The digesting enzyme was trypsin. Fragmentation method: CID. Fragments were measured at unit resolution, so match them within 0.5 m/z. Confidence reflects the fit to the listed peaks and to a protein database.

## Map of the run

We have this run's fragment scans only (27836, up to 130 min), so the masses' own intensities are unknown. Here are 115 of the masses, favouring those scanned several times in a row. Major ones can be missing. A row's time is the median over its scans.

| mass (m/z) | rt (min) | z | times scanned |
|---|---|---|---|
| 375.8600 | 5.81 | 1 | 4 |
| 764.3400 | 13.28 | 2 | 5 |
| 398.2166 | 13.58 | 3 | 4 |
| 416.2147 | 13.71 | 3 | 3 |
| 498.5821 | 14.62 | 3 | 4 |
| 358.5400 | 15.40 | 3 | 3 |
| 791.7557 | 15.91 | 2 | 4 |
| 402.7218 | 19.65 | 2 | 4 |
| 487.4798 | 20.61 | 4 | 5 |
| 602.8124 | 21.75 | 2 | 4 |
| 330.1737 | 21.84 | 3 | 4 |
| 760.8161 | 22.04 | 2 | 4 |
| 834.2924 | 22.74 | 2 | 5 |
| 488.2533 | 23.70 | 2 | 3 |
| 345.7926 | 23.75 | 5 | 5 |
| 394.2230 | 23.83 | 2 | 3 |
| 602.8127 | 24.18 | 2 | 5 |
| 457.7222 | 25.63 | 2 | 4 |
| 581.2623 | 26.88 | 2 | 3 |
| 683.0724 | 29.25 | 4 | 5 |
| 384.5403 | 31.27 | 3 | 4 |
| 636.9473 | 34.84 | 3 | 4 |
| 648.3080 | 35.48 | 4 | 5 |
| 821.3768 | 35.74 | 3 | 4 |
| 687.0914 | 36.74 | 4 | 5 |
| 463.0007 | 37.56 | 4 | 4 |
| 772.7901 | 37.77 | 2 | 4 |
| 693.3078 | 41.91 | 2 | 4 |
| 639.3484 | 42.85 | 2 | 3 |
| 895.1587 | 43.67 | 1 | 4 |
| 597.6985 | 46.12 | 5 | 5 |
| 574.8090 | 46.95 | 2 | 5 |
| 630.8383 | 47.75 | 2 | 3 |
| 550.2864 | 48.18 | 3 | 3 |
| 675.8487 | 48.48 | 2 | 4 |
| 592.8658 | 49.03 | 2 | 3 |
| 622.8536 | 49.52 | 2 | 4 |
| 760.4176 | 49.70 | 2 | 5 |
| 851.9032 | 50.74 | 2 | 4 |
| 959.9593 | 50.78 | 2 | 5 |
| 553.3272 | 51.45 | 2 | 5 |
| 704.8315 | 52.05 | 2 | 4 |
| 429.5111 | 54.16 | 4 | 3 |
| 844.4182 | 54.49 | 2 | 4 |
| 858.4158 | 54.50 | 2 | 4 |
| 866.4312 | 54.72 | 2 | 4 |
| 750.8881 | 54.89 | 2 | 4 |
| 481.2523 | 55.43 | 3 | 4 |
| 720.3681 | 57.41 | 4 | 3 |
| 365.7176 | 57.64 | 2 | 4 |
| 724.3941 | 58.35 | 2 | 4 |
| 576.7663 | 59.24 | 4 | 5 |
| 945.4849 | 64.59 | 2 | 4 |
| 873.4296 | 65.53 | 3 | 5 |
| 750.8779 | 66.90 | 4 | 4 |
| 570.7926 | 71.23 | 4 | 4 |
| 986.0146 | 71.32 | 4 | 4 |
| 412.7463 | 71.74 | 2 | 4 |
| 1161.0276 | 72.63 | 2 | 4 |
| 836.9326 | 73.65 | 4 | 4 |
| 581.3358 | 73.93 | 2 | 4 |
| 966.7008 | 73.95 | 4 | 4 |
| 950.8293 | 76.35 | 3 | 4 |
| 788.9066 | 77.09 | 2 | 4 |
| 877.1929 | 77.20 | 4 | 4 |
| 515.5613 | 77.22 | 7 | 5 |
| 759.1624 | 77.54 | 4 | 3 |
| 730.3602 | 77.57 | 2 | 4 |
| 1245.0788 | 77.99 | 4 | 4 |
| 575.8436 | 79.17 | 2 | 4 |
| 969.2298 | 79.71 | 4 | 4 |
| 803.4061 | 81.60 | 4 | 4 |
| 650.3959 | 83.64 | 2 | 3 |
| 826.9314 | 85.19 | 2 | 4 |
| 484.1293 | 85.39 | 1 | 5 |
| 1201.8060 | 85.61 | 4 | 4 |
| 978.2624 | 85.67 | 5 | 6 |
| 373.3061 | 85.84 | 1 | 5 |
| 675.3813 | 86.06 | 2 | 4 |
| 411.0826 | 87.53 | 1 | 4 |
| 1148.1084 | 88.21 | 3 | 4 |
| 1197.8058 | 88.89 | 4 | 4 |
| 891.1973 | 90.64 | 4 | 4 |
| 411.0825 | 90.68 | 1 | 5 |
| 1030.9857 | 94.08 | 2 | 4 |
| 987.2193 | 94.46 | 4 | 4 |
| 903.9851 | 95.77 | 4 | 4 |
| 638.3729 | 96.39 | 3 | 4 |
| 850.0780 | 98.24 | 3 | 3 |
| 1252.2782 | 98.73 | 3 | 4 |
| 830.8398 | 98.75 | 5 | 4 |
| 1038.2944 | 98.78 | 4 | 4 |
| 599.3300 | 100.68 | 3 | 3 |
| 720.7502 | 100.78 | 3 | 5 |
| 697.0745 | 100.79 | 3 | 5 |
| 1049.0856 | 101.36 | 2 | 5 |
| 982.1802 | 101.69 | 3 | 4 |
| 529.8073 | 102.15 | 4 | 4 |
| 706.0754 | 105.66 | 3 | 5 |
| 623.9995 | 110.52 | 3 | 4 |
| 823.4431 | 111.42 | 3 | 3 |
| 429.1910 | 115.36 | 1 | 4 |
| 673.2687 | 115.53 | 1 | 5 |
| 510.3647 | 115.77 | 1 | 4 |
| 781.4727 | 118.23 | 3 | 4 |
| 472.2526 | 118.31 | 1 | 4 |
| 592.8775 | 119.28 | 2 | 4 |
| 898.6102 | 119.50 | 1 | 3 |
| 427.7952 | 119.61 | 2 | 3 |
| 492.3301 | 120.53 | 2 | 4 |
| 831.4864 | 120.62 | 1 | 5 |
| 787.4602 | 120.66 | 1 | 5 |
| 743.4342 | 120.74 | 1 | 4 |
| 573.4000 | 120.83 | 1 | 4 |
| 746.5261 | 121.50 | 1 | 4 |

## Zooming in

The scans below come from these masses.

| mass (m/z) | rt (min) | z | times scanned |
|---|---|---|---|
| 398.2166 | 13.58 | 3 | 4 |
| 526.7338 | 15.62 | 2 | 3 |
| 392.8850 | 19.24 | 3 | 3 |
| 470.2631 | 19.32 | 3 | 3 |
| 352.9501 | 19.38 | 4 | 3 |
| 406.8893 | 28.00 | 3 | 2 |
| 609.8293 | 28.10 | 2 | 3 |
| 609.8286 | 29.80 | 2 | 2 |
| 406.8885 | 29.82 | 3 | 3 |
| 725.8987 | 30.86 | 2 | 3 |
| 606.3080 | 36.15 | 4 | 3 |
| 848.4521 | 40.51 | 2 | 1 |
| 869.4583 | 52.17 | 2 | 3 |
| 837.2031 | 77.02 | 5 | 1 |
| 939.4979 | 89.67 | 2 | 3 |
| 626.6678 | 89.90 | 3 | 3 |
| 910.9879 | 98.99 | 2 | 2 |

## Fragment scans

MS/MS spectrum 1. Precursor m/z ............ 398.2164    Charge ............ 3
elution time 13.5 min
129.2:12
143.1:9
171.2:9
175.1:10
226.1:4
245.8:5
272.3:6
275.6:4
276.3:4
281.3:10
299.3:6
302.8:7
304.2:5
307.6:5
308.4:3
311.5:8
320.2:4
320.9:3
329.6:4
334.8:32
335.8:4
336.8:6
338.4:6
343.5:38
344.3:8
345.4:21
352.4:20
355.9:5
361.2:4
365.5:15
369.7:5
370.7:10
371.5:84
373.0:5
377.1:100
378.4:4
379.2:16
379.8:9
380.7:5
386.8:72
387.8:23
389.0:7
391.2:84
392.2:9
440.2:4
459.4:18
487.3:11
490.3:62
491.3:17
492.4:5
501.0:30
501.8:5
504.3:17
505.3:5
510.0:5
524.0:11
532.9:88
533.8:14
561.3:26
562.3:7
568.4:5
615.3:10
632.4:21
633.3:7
Candidates, best first:
1. KM(+15.99)LDKAVSER - very high, 99%
Annotation: 175.1 is y1, 281.3 is y5++, 304.2 is y2, 345.4 is y6++, 352.4 is b6++, 361.2 is a3, 391.2 is y3, 392.2 is y3 isotope, 459.4 is y8++, 490.3 is y4, 491.3 is y4 isotope, 501.0 is b9-H2O++, 504.3 is b4, 505.3 is b4 isotope, 524.0 is y9-H2O++, 532.9 is y9++, 561.3 is y5, 562.3 is y5 isotope, 632.4 is b5, 633.3 is b5 isotope

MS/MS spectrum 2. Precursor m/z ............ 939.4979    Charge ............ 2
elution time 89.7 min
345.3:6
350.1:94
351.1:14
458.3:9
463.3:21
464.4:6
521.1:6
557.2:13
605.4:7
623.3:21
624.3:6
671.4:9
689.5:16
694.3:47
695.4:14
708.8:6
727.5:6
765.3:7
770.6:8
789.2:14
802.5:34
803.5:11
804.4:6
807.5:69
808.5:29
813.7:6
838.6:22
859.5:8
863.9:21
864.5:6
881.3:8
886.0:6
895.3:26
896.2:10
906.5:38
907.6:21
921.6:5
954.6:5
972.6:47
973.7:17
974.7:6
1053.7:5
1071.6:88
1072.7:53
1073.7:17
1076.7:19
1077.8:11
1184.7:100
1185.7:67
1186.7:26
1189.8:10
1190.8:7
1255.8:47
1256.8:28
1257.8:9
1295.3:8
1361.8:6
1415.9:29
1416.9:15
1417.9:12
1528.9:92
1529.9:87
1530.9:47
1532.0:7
Candidates, best first:
1. AMVSKGDLGLVIAC(+57.02)LPYA - very high, 99%
Annotation: 350.1 is y3, 351.1 is y3 isotope, 463.3 is y4, 464.4 is y4 isotope, 557.2 is b6-NH3, 605.4 is y5-H2O, 623.3 is y5, 624.3 is y5 isotope, 671.4 is b7-H2O, 689.5 is b7, 694.3 is y6, 695.4 is y6 isotope, 789.2 is y15++, 802.5 is b8, 803.5 is b8 isotope, 807.5 is y7, 808.5 is y7 isotope, 813.7 is b16++, 838.6 is y16++, 859.5 is b9, 895.3 is b17++ or y17-H2O++, 906.5 is y8, 907.6 is y8 isotope, 954.6 is b10-H2O, 972.6 is b10, 973.7 is b10 isotope, 1053.7 is b11-H2O, 1071.6 is b11, 1072.7 is b11 isotope, 1076.7 is y10, 1077.8 is y10 isotope, 1184.7 is b12, 1185.7 is b12 isotope, 1189.8 is y11, 1190.8 is y11 isotope, 1255.8 is b13, 1256.8 is b13 isotope, 1361.8 is y13, 1415.9 is b14, 1416.9 is b14 isotope, 1528.9 is b15, 1529.9 is b15 isotope

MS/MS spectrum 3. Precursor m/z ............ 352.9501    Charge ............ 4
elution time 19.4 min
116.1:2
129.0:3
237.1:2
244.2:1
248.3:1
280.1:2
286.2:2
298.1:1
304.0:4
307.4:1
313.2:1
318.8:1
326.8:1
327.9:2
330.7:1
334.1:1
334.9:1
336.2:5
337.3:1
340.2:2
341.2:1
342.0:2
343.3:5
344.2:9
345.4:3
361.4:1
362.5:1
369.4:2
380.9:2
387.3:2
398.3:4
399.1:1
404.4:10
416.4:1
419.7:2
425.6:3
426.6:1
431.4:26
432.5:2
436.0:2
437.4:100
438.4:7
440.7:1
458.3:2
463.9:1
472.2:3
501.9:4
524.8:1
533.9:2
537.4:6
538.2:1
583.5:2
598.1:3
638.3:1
Candidates, best first:
1. VVHASDKTVEVKP - very high, 99%
Annotation: 336.2 is b3, 343.3 is y3, 369.4 is b7++, 404.4 is y11+++, 431.4 is y12-H2O+++, 437.4 is y12+++, 458.3 is y8++, 472.2 is y4, 501.9 is y9++, 533.9 is b10++, 537.4 is y10++

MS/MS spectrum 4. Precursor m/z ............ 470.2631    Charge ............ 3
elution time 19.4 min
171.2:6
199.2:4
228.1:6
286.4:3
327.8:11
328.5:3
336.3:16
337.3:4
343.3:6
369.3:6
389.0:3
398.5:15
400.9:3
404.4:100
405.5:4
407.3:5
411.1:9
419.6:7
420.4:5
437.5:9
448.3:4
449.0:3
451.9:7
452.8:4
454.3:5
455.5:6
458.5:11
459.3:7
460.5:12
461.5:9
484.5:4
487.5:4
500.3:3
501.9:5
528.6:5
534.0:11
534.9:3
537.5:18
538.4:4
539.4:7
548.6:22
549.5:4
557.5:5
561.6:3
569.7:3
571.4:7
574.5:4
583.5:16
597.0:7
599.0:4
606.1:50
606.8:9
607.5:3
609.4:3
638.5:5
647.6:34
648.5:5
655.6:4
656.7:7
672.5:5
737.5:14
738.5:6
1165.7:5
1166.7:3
The same neutral mass as scan 3, at another charge and at about the same time. Shared peaks include that scan's b7++, b10++, y3, y8++, y9++, y10++, y11+++ and y12+++.
Candidates, best first:
1. VVHASDKTVEVKP - very high, 99%
Annotation: 171.2 is a2, 199.2 is b2, 327.8 is y6-H2O++, 336.3 is b3, 343.3 is y3, 369.3 is b7++, 398.5 is y11-H2O+++, 400.9 is y7++, 404.4 is y11+++, 407.3 is b4, 437.5 is y12+++, 454.3 is y4-H2O, 458.5 is y8++, 460.5 is b9-H2O++, 501.9 is y9++, 534.0 is b10++, 537.5 is y10++, 571.4 is y5, 583.5 is b11++, 606.1 is y11++, 609.4 is b6, 647.6 is b12++, 672.5 is y6, 737.5 is b7, 738.5 is b7 isotope, 1165.7 is b11, 1166.7 is b11 isotope

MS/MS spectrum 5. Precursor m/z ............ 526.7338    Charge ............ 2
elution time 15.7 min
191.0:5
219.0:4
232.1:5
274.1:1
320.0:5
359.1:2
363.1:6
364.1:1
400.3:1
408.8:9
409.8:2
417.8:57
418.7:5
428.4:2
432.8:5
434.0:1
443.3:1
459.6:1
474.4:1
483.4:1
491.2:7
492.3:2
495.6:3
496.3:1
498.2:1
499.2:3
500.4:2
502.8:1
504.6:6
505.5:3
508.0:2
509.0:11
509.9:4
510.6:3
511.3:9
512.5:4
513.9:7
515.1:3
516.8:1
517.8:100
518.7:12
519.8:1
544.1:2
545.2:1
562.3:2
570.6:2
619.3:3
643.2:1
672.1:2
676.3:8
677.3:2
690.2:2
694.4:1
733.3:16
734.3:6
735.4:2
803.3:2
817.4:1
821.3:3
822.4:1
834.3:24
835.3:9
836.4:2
Candidates, best first:
1. M(+15.99)ASGAGGSWGR - moderate, 80%
Annotation: 191.0 is a2, 219.0 is b2, 232.1 is y2, 363.1 is b4, 364.1 is b4 isotope, 408.8 is y9-H2O++, 417.8 is y9++, 491.2 is b6, 492.3 is b6 isotope, 517.8 is prec-H2O++, 619.3 is y6, 690.2 is y7, 821.3 is b9, 822.4 is b9 isotope, 834.3 is y9, 835.3 is y9 isotope

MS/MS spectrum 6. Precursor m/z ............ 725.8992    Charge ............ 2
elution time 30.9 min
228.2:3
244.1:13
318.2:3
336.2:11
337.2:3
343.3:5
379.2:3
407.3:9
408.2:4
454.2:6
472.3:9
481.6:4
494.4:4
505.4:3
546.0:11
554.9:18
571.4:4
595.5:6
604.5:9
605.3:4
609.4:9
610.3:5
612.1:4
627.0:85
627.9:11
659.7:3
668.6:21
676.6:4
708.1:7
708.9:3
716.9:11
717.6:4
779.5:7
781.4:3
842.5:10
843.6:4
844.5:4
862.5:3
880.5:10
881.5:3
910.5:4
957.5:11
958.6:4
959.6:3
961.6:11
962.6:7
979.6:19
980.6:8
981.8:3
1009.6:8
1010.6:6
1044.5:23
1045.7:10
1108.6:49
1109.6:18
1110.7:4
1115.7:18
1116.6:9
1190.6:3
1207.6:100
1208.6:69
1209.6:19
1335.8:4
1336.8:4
Compared with scan 3, the neutral mass is about 42.01 Da heavier. Shared peaks include that scan's b3, y3 and y4. Shifted by that mass, divided by the ion's charge: scan 3's b10++ to 554.9.
Candidates, best first:
1. VVHASDK(+42.01)TVEVKP - very high, 99%
Annotation: 244.1 is y2, 318.2 is b3-H2O, 336.2 is b3, 343.3 is y3, 379.2 is a4, 407.3 is b4, 454.2 is y4-H2O, 472.3 is y4, 494.4 is b5, 554.9 is b10++, 571.4 is y5, 604.5 is b11++, 609.4 is b6, 610.3 is b6 isotope, 627.0 is y11++, 668.6 is b12++, 676.6 is y12++, 716.9 is prec-H2O++, 779.5 is b7, 842.5 is y7, 843.6 is y7 isotope, 862.5 is b8-H2O, 880.5 is b8, 881.5 is b8 isotope, 957.5 is y8, 958.6 is y8 isotope, 961.6 is b9-H2O, 979.6 is b9, 980.6 is b9 isotope, 1044.5 is y9, 1045.7 is y9 isotope, 1108.6 is b10, 1109.6 is b10 isotope, 1115.7 is y10, 1116.6 is y10 isotope, 1190.6 is b11-NH3, 1207.6 is b11, 1208.6 is b11 isotope, 1335.8 is b12, 1336.8 is b12 isotope

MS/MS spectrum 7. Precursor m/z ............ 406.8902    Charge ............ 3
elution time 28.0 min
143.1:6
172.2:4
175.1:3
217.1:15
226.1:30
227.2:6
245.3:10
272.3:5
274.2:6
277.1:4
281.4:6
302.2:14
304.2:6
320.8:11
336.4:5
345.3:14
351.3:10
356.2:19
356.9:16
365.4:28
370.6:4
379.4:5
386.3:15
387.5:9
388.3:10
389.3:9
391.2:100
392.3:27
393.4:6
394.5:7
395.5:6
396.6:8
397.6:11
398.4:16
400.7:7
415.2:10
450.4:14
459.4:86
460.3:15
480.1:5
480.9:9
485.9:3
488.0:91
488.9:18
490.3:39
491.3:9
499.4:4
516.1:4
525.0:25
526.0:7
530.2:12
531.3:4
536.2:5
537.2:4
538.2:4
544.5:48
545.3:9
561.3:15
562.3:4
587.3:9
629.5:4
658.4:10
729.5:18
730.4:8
Against scan 1, the neutral mass is about 26.02 Da heavier. The peaks in common include scan 1's y1, y2, y3, y4, y5, y5++, y6++ and y8++. Moved by the same mass, divided by the ion's charge: scan 1's b4 to 530.2, b5 to 658.4, b6++ to 365.4.
Candidates, best first:
1. K(+42.01)MLDKAVSER - very high, 98%
Annotation: 143.1 is a1, 175.1 is y1, 274.2 is a2, 281.4 is y5++, 302.2 is b2, 304.2 is y2, 320.8 is b5-H2O++, 345.3 is y6++, 356.2 is b6-H2O++, 365.4 is b6++, 391.2 is y3, 392.3 is y3 isotope, 415.2 is b3 or b7++, 459.4 is y8++, 490.3 is y4, 491.3 is y4 isotope, 525.0 is y9++, 530.2 is b4, 531.3 is b4 isotope, 561.3 is y5, 562.3 is y5 isotope, 658.4 is b5, 729.5 is b6, 730.4 is b6 isotope

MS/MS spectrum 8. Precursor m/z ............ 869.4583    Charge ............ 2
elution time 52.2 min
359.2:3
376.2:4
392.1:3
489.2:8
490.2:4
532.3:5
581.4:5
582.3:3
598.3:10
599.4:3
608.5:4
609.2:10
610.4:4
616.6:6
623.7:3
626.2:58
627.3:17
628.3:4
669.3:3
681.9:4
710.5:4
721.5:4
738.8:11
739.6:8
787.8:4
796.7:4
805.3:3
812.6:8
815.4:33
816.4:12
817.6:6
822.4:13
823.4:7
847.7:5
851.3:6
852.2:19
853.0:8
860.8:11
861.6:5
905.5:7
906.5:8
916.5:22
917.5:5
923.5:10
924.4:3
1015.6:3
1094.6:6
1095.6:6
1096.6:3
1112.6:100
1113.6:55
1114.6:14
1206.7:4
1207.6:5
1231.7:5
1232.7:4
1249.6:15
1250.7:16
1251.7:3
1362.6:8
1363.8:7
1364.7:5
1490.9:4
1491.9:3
Candidates, best first:
1. NFGK(+42.01)HPVTPWGVQTK - very high, 99%
Annotation: 359.2 is y3-NH3, 376.2 is y3, 489.2 is b4, 490.2 is b4 isotope, 532.3 is y5, 598.3 is a5, 609.2 is b5-NH3, 610.4 is b5-NH3 isotope, 626.2 is b5, 627.3 is b5 isotope, 710.5 is y12++, 738.8 is y13++, 812.6 is y14++, 815.4 is y7, 816.4 is y7 isotope, 822.4 is b7, 823.4 is b7 isotope, 905.5 is b8-H2O, 906.5 is b8-NH3, 916.5 is y8, 917.5 is y8 isotope, 923.5 is b8, 924.4 is b8 isotope, 1015.6 is y9, 1094.6 is y10-H2O, 1112.6 is y10, 1113.6 is y10 isotope, 1206.7 is b10, 1249.6 is y11, 1362.6 is b12, 1363.8 is b12 isotope, 1490.9 is b13, 1491.9 is b13 isotope

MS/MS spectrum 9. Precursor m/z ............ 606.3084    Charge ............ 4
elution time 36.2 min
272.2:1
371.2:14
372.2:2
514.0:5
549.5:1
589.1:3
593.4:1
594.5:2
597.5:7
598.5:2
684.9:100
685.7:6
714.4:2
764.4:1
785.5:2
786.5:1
Candidates, best first: unknown

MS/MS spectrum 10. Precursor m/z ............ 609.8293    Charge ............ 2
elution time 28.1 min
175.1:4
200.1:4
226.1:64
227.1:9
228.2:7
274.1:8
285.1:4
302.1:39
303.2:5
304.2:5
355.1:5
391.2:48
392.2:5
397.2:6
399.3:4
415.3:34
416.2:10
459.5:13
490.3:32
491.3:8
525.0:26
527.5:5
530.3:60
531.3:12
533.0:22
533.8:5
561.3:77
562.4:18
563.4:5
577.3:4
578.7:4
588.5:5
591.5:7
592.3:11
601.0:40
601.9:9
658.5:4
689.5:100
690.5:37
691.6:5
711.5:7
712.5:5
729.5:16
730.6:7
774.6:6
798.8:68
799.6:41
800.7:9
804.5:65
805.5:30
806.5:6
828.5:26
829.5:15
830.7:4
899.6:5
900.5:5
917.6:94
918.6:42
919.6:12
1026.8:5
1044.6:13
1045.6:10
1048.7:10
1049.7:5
Same neutral mass as scan 7, in a different charge state and at about the same time. Shared peaks include that scan's b6, y1, y2, y3, y4, y5, y8++ and y9++.
Candidates, best first:
1. K(+42.01)MLDKAVSER - high, 95%
Annotation: 175.1 is y1, 274.1 is a2, 285.1 is b2-NH3, 302.1 is b2, 304.2 is y2, 391.2 is y3, 392.2 is y3 isotope, 397.2 is b3-H2O, 415.3 is b3, 416.2 is b3 isotope, 459.5 is y8++, 490.3 is y4, 491.3 is y4 isotope, 525.0 is y9++, 530.3 is b4, 531.3 is b4 isotope, 561.3 is y5, 562.4 is y5 isotope, 601.0 is prec-H2O++, 658.5 is b5, 689.5 is y6, 690.5 is y6 isotope, 711.5 is b6-H2O, 729.5 is b6, 730.6 is b6 isotope, 804.5 is y7, 805.5 is y7 isotope, 828.5 is b7, 829.5 is b7 isotope, 899.6 is y8-H2O, 917.6 is y8, 918.6 is y8 isotope, 1044.6 is b9, 1045.6 is b9 isotope, 1048.7 is y9, 1049.7 is y9 isotope

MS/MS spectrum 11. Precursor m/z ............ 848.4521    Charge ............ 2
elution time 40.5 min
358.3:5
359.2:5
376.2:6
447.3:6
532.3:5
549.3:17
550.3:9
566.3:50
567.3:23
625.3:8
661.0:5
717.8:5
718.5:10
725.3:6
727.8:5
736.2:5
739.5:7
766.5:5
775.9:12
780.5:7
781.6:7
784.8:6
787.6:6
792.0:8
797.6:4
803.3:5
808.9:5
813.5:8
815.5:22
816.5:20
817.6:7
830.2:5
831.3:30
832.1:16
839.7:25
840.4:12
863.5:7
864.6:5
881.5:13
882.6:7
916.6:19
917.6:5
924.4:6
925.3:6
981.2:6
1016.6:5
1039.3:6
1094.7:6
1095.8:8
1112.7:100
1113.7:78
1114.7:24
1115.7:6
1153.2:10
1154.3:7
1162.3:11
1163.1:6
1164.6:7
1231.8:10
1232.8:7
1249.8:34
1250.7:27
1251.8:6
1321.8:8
Relative to scan 8, this peptide measures about 42.01 Da lighter. The peaks in common include that scan's y3, y5, y7, y8, y10 and y11. Moved by the same mass: scan 8's b4 to 447.3, b7 to 780.5, b8 to 881.5, b10 to 1164.6.
Candidates, best first:
1. NFGKHPVTPWGVQTK - very high, 99%
Annotation: 358.3 is y3-H2O, 359.2 is y3-NH3, 376.2 is y3, 447.3 is b4, 532.3 is y5, 566.3 is b5-H2O, 625.3 is y11++, 718.5 is y6, 780.5 is b7, 797.6 is y7-H2O, 815.5 is y7, 839.7 is prec-H2O++, 863.5 is b8-H2O, 881.5 is b8, 882.6 is b8 isotope, 916.6 is y8, 917.6 is y8 isotope, 1094.7 is y10-H2O, 1112.7 is y10, 1113.7 is y10 isotope, 1164.6 is b10, 1231.8 is y11-H2O, 1249.8 is y11, 1250.7 is y11 isotope

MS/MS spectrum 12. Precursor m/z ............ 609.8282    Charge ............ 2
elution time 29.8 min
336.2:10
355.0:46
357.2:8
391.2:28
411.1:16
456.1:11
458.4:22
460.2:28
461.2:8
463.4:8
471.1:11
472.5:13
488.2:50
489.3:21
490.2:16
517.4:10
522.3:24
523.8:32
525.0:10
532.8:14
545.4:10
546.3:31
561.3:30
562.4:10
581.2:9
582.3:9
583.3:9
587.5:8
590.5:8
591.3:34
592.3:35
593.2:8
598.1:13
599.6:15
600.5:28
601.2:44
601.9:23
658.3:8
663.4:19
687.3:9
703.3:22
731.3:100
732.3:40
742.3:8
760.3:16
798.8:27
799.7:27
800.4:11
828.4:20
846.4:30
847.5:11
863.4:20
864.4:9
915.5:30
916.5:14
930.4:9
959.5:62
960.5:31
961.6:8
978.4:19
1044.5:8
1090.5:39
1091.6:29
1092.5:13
The same precursor as scan 10, but 2 min later. A modification may sit on another residue here, which would move the fragments between the two sites. The peaks in common include that scan's b5, b9, y3, y4 and y5.
Candidates, best first:
1. KMLDK(+42.01)AVSER - very high, 99%
Annotation: 357.2 is y6-H2O++, 391.2 is y3, 460.2 is a4, 471.1 is b4-NH3, 488.2 is b4, 489.3 is b4 isotope, 490.2 is y4, 561.3 is y5, 562.4 is y5 isotope, 601.2 is prec-H2O++, 658.3 is b5, 731.3 is y6, 732.3 is y6 isotope, 828.4 is b7 or y7-H2O, 846.4 is y7, 847.5 is y7 isotope, 915.5 is b8, 916.5 is b8 isotope, 959.5 is y8, 960.5 is y8 isotope, 1044.5 is b9, 1090.5 is y9, 1091.6 is y9 isotope

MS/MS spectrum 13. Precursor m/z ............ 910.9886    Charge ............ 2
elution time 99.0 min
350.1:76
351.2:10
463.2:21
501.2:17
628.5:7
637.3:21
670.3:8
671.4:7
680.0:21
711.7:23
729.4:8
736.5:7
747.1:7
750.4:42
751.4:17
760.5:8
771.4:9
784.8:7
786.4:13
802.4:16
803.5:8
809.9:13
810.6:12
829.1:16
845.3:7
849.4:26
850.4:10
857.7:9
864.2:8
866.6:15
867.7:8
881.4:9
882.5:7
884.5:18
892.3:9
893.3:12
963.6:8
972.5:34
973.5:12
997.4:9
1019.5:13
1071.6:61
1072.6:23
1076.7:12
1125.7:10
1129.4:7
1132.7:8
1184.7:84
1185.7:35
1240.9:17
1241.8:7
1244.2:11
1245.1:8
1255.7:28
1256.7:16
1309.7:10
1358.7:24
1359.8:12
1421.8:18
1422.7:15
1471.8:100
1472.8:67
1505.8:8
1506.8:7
Relative to scan 2, the neutral mass is about 57.02 Da lighter. The peaks in common include that scan's b8, b10, b11, b12, b13, y3 and y4. Shifted by that mass: scan 2's b14 to 1358.7, b15 to 1471.8, y6 to 637.3, y7 to 750.4, y8 to 849.4.
Candidates, best first:
1. AMVSKGDLGLVIACLPYA - very high, 99%
Annotation: 350.1 is y3, 351.2 is y3 isotope, 463.2 is y4, 628.5 is b13++, 637.3 is y6, 680.0 is b14++, 736.5 is b15++, 750.4 is y7, 751.4 is y7 isotope, 760.5 is y15++, 802.4 is b8, 803.5 is b8 isotope, 809.9 is y16++, 849.4 is y8, 850.4 is y8 isotope, 866.6 is b17++ or y17-H2O++, 972.5 is b10, 973.5 is b10 isotope, 1019.5 is y10, 1071.6 is b11, 1072.6 is b11 isotope, 1132.7 is y11, 1184.7 is b12, 1185.7 is b12 isotope, 1255.7 is b13, 1256.7 is b13 isotope, 1358.7 is b14, 1359.8 is b14 isotope, 1471.8 is b15, 1472.8 is b15 isotope

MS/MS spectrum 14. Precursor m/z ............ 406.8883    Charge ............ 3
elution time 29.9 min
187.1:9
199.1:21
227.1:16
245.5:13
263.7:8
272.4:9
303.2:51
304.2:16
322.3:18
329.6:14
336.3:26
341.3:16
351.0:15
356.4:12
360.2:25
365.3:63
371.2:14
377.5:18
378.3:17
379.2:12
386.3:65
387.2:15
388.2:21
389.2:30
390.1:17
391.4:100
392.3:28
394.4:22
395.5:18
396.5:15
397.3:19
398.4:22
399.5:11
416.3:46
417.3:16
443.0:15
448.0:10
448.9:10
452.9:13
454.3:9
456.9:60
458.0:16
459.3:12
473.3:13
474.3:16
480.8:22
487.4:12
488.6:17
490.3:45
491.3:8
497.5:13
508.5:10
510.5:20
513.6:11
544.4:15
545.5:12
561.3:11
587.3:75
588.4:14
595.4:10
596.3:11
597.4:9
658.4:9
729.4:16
The same neutral mass as scan 10, in a different charge state, but 2 min later. A modification may sit on another residue here, which would move the fragments between the two sites. The peaks in common include that scan's b5, b6, y3, y4 and y5.
Candidates, best first:
1. KMLDK(+42.01)AVSER - high, 90%
2. K(+42.01)MLDKAVSER - very low, 10%
Annotation, assuming the first: 365.3 is b6++, 391.4 is y3, 392.3 is y3 isotope, 490.3 is y4, 491.3 is y4 isotope, 561.3 is y5, 658.4 is b5, 729.4 is b6

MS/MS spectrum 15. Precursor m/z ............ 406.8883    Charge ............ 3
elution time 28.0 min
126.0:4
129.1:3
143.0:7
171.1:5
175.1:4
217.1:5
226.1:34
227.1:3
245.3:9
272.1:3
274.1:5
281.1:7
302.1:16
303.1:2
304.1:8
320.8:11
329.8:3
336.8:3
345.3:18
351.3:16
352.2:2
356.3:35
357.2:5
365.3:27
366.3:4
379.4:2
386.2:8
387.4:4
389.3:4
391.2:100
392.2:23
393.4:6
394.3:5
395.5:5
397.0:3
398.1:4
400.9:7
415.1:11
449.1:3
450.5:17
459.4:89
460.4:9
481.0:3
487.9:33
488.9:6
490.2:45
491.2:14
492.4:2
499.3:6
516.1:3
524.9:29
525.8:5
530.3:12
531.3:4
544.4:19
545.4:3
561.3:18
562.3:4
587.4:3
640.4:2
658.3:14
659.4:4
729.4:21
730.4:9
Same precursor as scan 14, but 2 min earlier. A modification may sit on another residue here, which would move the fragments between the two sites. The peaks in common include scan 14's b5, b6, b6++, y3, y4 and y5.
Candidates, best first:
1. K(+42.01)MLDKAVSER - moderate, 80%
2. (+42.01)-KMLDKAVSER - very low, 15%
Annotation, assuming the first: 175.1 is y1, 281.1 is y5++, 302.1 is b2, 304.1 is y2, 320.8 is b5-H2O++, 329.8 is b5++, 345.3 is y6++, 356.3 is b6-H2O++, 365.3 is b6++, 391.2 is y3, 392.2 is y3 isotope, 415.1 is b3, 450.5 is y8-H2O++, 459.4 is y8++, 490.2 is y4, 491.2 is y4 isotope, 524.9 is y9++, 530.3 is b4, 531.3 is b4 isotope, 561.3 is y5, 562.3 is y5 isotope, 658.3 is b5, 659.4 is b5 isotope, 729.4 is b6, 730.4 is b6 isotope

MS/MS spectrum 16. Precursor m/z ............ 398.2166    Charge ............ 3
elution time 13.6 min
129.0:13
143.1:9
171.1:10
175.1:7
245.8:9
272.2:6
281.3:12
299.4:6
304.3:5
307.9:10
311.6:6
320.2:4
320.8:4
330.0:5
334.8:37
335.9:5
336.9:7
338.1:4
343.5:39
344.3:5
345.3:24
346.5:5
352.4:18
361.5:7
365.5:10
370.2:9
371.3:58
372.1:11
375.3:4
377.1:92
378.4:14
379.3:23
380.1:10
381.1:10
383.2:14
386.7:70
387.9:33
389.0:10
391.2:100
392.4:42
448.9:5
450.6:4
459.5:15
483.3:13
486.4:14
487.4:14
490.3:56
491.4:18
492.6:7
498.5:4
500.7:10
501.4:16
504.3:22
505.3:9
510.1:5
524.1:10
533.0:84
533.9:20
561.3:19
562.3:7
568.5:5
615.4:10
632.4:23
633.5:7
The same precursor as scan 1 and at about the same time. Shared peaks include that scan's y2, y3, y4, y5, y5++, y6++, y8++ and y9++.
Candidates, best first:
1. KM(+15.99)LDKAVSER - very high, 99%
Annotation: 175.1 is y1, 245.8 is y4++, 281.3 is y5++, 304.3 is y2, 345.3 is y6++, 352.4 is b6++, 391.2 is y3, 459.5 is y8++, 490.3 is y4, 491.4 is y4 isotope, 504.3 is b4, 505.3 is b4 isotope, 533.0 is y9++, 561.3 is y5, 562.3 is y5 isotope, 632.4 is b5, 633.5 is b5 isotope

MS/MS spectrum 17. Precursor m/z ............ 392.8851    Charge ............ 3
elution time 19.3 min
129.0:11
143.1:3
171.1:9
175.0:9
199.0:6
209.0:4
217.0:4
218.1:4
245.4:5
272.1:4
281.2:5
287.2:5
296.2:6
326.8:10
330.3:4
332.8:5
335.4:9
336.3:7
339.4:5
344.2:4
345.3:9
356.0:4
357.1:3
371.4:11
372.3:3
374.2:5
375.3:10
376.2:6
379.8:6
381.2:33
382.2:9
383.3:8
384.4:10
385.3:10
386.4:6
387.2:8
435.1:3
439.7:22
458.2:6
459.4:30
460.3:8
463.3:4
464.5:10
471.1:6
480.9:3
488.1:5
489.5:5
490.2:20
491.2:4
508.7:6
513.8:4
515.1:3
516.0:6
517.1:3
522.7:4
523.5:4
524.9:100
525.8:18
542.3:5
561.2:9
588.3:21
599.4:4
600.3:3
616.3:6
Against scan 1, this peptide measures about 15.99 Da lighter. Shared peaks include that scan's y1, y4, y5 and y8++. Moved by the same mass, divided by the ion's charge: that scan's b4 to 488.1, b5 to 616.3, y9++ to 524.9.
Candidates, best first:
1. KMLDKAVSER - very high, 99%
Annotation: 175.0 is y1, 345.3 is y6++ or a3, 387.2 is prec-H2O+++, 459.4 is y8++, 488.1 is b4, 490.2 is y4, 491.2 is y4 isotope, 524.9 is y9++, 561.2 is y5, 616.3 is b5

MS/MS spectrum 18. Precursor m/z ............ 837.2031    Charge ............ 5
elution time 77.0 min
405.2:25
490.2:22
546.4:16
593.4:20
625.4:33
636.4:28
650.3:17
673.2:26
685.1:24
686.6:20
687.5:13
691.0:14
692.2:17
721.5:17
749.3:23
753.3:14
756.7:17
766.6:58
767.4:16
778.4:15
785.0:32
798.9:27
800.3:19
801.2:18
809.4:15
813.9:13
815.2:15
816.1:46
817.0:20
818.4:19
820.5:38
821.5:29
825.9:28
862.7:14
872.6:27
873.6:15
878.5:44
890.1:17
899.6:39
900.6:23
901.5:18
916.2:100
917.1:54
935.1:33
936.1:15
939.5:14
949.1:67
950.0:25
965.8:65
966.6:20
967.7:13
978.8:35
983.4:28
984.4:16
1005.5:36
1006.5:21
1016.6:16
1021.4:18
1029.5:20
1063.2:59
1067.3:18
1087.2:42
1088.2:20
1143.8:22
Candidates, best first:
1. TREGNDFYHEMTDSNVIDKVSLVYGQMNEPPGNRLR - low, 50%
2. TREGNDFYHEMTDSNVLDKVSLVYGQMNEPPGNRLR - low, 50%
Annotation, assuming the first: 625.4 is b10++, 673.2 is b6, 691.0 is b11++, 766.6 is y13++, 785.0 is b20+++, 798.9 is b13++, 809.4 is y7, 816.1 is y14++, 820.5 is b7, 872.6 is y15++, 899.6 is b15++, 916.2 is y16++, 935.1 is y25+++, 949.1 is b16++, 978.8 is y26+++, 983.4 is b8, 984.4 is b8 isotope, 1005.5 is b17++, 1029.5 is y18++, 1063.2 is b18++, 1087.2 is y19++, 1143.8 is y20++

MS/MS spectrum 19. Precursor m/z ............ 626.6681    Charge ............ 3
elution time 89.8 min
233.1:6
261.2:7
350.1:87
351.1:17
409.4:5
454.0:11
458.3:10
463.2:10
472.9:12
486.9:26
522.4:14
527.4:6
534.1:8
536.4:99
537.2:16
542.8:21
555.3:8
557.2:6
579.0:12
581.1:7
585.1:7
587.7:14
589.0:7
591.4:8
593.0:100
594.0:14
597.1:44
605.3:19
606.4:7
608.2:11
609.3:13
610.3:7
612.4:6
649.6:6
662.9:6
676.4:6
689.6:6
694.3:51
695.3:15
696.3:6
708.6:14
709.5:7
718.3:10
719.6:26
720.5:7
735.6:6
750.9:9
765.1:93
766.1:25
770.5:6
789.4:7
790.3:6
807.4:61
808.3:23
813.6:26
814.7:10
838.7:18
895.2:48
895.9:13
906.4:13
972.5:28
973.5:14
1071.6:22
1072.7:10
Same neutral mass as scan 2, at another charge and at about the same time. The peaks in common include that scan's b11, b16++, y3, y4, y6, y7, y8 and y16++.
Candidates, best first:
1. AMVSKGDLGLVIAC(+57.02)LPYA - very high, 99%
Annotation: 350.1 is y3, 351.1 is y3 isotope, 463.2 is y4, 486.9 is b10++, 527.4 is b11-H2O++, 536.4 is b11++, 557.2 is b6-NH3, 593.0 is b12++, 605.3 is y5-H2O, 606.4 is y5-H2O isotope, 694.3 is y6, 695.3 is y6 isotope, 708.6 is b14++, 765.1 is b15++, 807.4 is y7, 808.3 is y7 isotope, 813.6 is b16++, 838.7 is y16++, 895.2 is b17++, 906.4 is y8, 972.5 is b10, 973.5 is b10 isotope, 1071.6 is b11, 1072.7 is b11 isotope

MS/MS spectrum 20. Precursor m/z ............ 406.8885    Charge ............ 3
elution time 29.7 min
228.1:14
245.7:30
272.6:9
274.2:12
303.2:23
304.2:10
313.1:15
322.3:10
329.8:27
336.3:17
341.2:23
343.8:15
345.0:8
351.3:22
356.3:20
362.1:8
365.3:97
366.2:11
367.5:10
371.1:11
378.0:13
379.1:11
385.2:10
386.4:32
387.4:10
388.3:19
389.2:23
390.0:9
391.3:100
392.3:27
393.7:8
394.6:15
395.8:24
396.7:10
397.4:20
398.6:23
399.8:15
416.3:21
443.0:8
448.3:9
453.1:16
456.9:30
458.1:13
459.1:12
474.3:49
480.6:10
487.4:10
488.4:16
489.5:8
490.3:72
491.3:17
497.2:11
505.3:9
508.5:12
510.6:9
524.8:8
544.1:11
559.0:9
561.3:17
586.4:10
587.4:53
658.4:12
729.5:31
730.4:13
Same neutral mass as scan 10, in a different charge state, but 2 min later. A modification may sit on another residue here, which would move the fragments between the two sites. Recurring here: scan 10's b5, b6, y3, y4 and y5.
Candidates, best first:
1. KMLDK(+42.01)AVSER - high, 85%
2. K(+42.01)MLDKAVSER - very low, 10%
Annotation, assuming the first: 329.8 is b5++, 365.3 is b6++, 391.3 is y3, 392.3 is y3 isotope, 480.6 is y8++, 488.4 is b4, 490.3 is y4, 491.3 is y4 isotope, 561.3 is y5, 658.4 is b5, 729.5 is b6, 730.4 is b6 isotope

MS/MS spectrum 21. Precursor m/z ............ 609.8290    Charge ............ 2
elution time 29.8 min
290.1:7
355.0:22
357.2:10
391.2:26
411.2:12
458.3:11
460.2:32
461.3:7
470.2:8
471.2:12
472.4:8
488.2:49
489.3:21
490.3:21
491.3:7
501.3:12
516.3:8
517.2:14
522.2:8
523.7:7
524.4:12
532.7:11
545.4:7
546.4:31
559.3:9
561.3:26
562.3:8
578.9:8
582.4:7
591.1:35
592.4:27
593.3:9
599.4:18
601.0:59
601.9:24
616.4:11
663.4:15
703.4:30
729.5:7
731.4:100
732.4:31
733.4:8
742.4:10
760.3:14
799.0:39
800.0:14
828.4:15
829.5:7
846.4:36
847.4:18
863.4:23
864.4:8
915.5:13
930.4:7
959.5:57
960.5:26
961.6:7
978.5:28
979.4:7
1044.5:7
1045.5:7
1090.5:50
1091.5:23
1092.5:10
Same neutral mass as scan 20, at another charge and at about the same time. Shared peaks include that scan's b4, b6, y3, y4 and y5.
Candidates, best first:
1. KMLDK(+42.01)AVSER - very high, 99%
Annotation: 391.2 is y3, 458.3 is b8++, 460.2 is a4, 470.2 is b4-H2O, 471.2 is b4-NH3, 488.2 is b4, 489.3 is b4 isotope, 490.3 is y4, 491.3 is y4 isotope, 561.3 is y5, 562.3 is y5 isotope, 601.0 is prec-H2O++, 729.5 is b6, 731.4 is y6, 732.4 is y6 isotope, 828.4 is b7, 846.4 is y7, 847.4 is y7 isotope, 915.5 is b8, 959.5 is y8, 960.5 is y8 isotope, 1044.5 is b9, 1090.5 is y9, 1091.5 is y9 isotope

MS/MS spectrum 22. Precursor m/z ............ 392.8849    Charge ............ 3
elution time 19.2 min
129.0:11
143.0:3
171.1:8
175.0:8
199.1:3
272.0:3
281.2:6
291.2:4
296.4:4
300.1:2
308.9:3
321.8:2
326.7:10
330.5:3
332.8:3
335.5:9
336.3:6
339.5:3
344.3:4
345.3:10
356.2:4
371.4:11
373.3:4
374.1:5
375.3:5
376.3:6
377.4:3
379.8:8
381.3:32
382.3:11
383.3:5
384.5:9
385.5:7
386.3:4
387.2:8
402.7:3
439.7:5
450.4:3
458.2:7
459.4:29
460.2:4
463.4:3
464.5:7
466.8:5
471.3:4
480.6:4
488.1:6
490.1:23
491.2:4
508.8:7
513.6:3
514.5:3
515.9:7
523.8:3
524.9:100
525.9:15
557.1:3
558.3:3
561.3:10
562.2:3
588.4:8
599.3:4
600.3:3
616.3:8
The same precursor as scan 17 and at about the same time. Recurring here: scan 17's b4, b5, y1, y4, y5, y8++ and y9++.
Candidates, best first:
1. KMLDKAVSER - very high, 99%
Annotation: 175.0 is y1, 345.3 is y6++ or a3, 459.4 is y8++, 488.1 is b4, 490.1 is y4, 491.2 is y4 isotope, 524.9 is y9++, 561.3 is y5, 562.2 is y5 isotope, 616.3 is b5

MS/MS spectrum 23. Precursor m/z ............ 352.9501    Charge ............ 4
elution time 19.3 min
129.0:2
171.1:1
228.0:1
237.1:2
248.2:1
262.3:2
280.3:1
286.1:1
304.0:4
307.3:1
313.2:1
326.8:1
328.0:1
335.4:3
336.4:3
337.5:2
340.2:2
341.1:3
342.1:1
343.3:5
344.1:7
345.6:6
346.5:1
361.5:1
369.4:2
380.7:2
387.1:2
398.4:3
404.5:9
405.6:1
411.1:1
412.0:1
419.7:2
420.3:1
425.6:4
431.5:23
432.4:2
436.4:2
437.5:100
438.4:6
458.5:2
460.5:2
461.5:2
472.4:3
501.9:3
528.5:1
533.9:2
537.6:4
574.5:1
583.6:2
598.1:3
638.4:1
Same precursor as scan 3 and at about the same time. Shared peaks include that scan's b10++, y3, y4, y8++, y9++, y10++, y11+++ and y12+++.
Candidates, best first:
1. VVHASDKTVEVKP - very high, 99%
Annotation: 336.4 is b3, 343.3 is y3, 369.4 is b7++, 404.5 is y11+++, 431.5 is y12-H2O+++, 437.5 is y12+++, 458.5 is y8++, 472.4 is y4, 501.9 is y9++, 533.9 is b10++, 537.6 is y10++

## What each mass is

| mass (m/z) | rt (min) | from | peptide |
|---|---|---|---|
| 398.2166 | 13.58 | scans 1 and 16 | KM(+15.99)LDKAVSER |
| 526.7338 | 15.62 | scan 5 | M(+15.99)ASGAGGSWGR (uncertain) |
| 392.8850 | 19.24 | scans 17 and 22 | KMLDKAVSER |
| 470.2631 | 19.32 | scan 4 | VVHASDKTVEVKP |
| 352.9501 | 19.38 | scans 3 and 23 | VVHASDKTVEVKP |
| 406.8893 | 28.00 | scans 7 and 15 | K(+42.01)MLDKAVSER |
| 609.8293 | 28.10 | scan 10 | K(+42.01)MLDKAVSER |
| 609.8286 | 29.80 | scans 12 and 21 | KMLDK(+42.01)AVSER |
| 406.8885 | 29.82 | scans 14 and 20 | KMLDK(+42.01)AVSER (site uncertain) |
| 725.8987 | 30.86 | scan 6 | VVHASDK(+42.01)TVEVKP |
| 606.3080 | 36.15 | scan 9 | unlabelled |
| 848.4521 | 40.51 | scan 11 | NFGKHPVTPWGVQTK |
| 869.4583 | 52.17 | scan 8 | NFGK(+42.01)HPVTPWGVQTK |
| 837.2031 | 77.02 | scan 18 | TREGNDFYHEMTDSNVIDKVSLVYGQMNEPPGNRLR (I or L uncertain) |
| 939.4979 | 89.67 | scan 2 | AMVSKGDLGLVIAC(+57.02)LPYA |
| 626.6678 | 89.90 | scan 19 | AMVSKGDLGLVIAC(+57.02)LPYA |
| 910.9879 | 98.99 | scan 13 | AMVSKGDLGLVIACLPYA |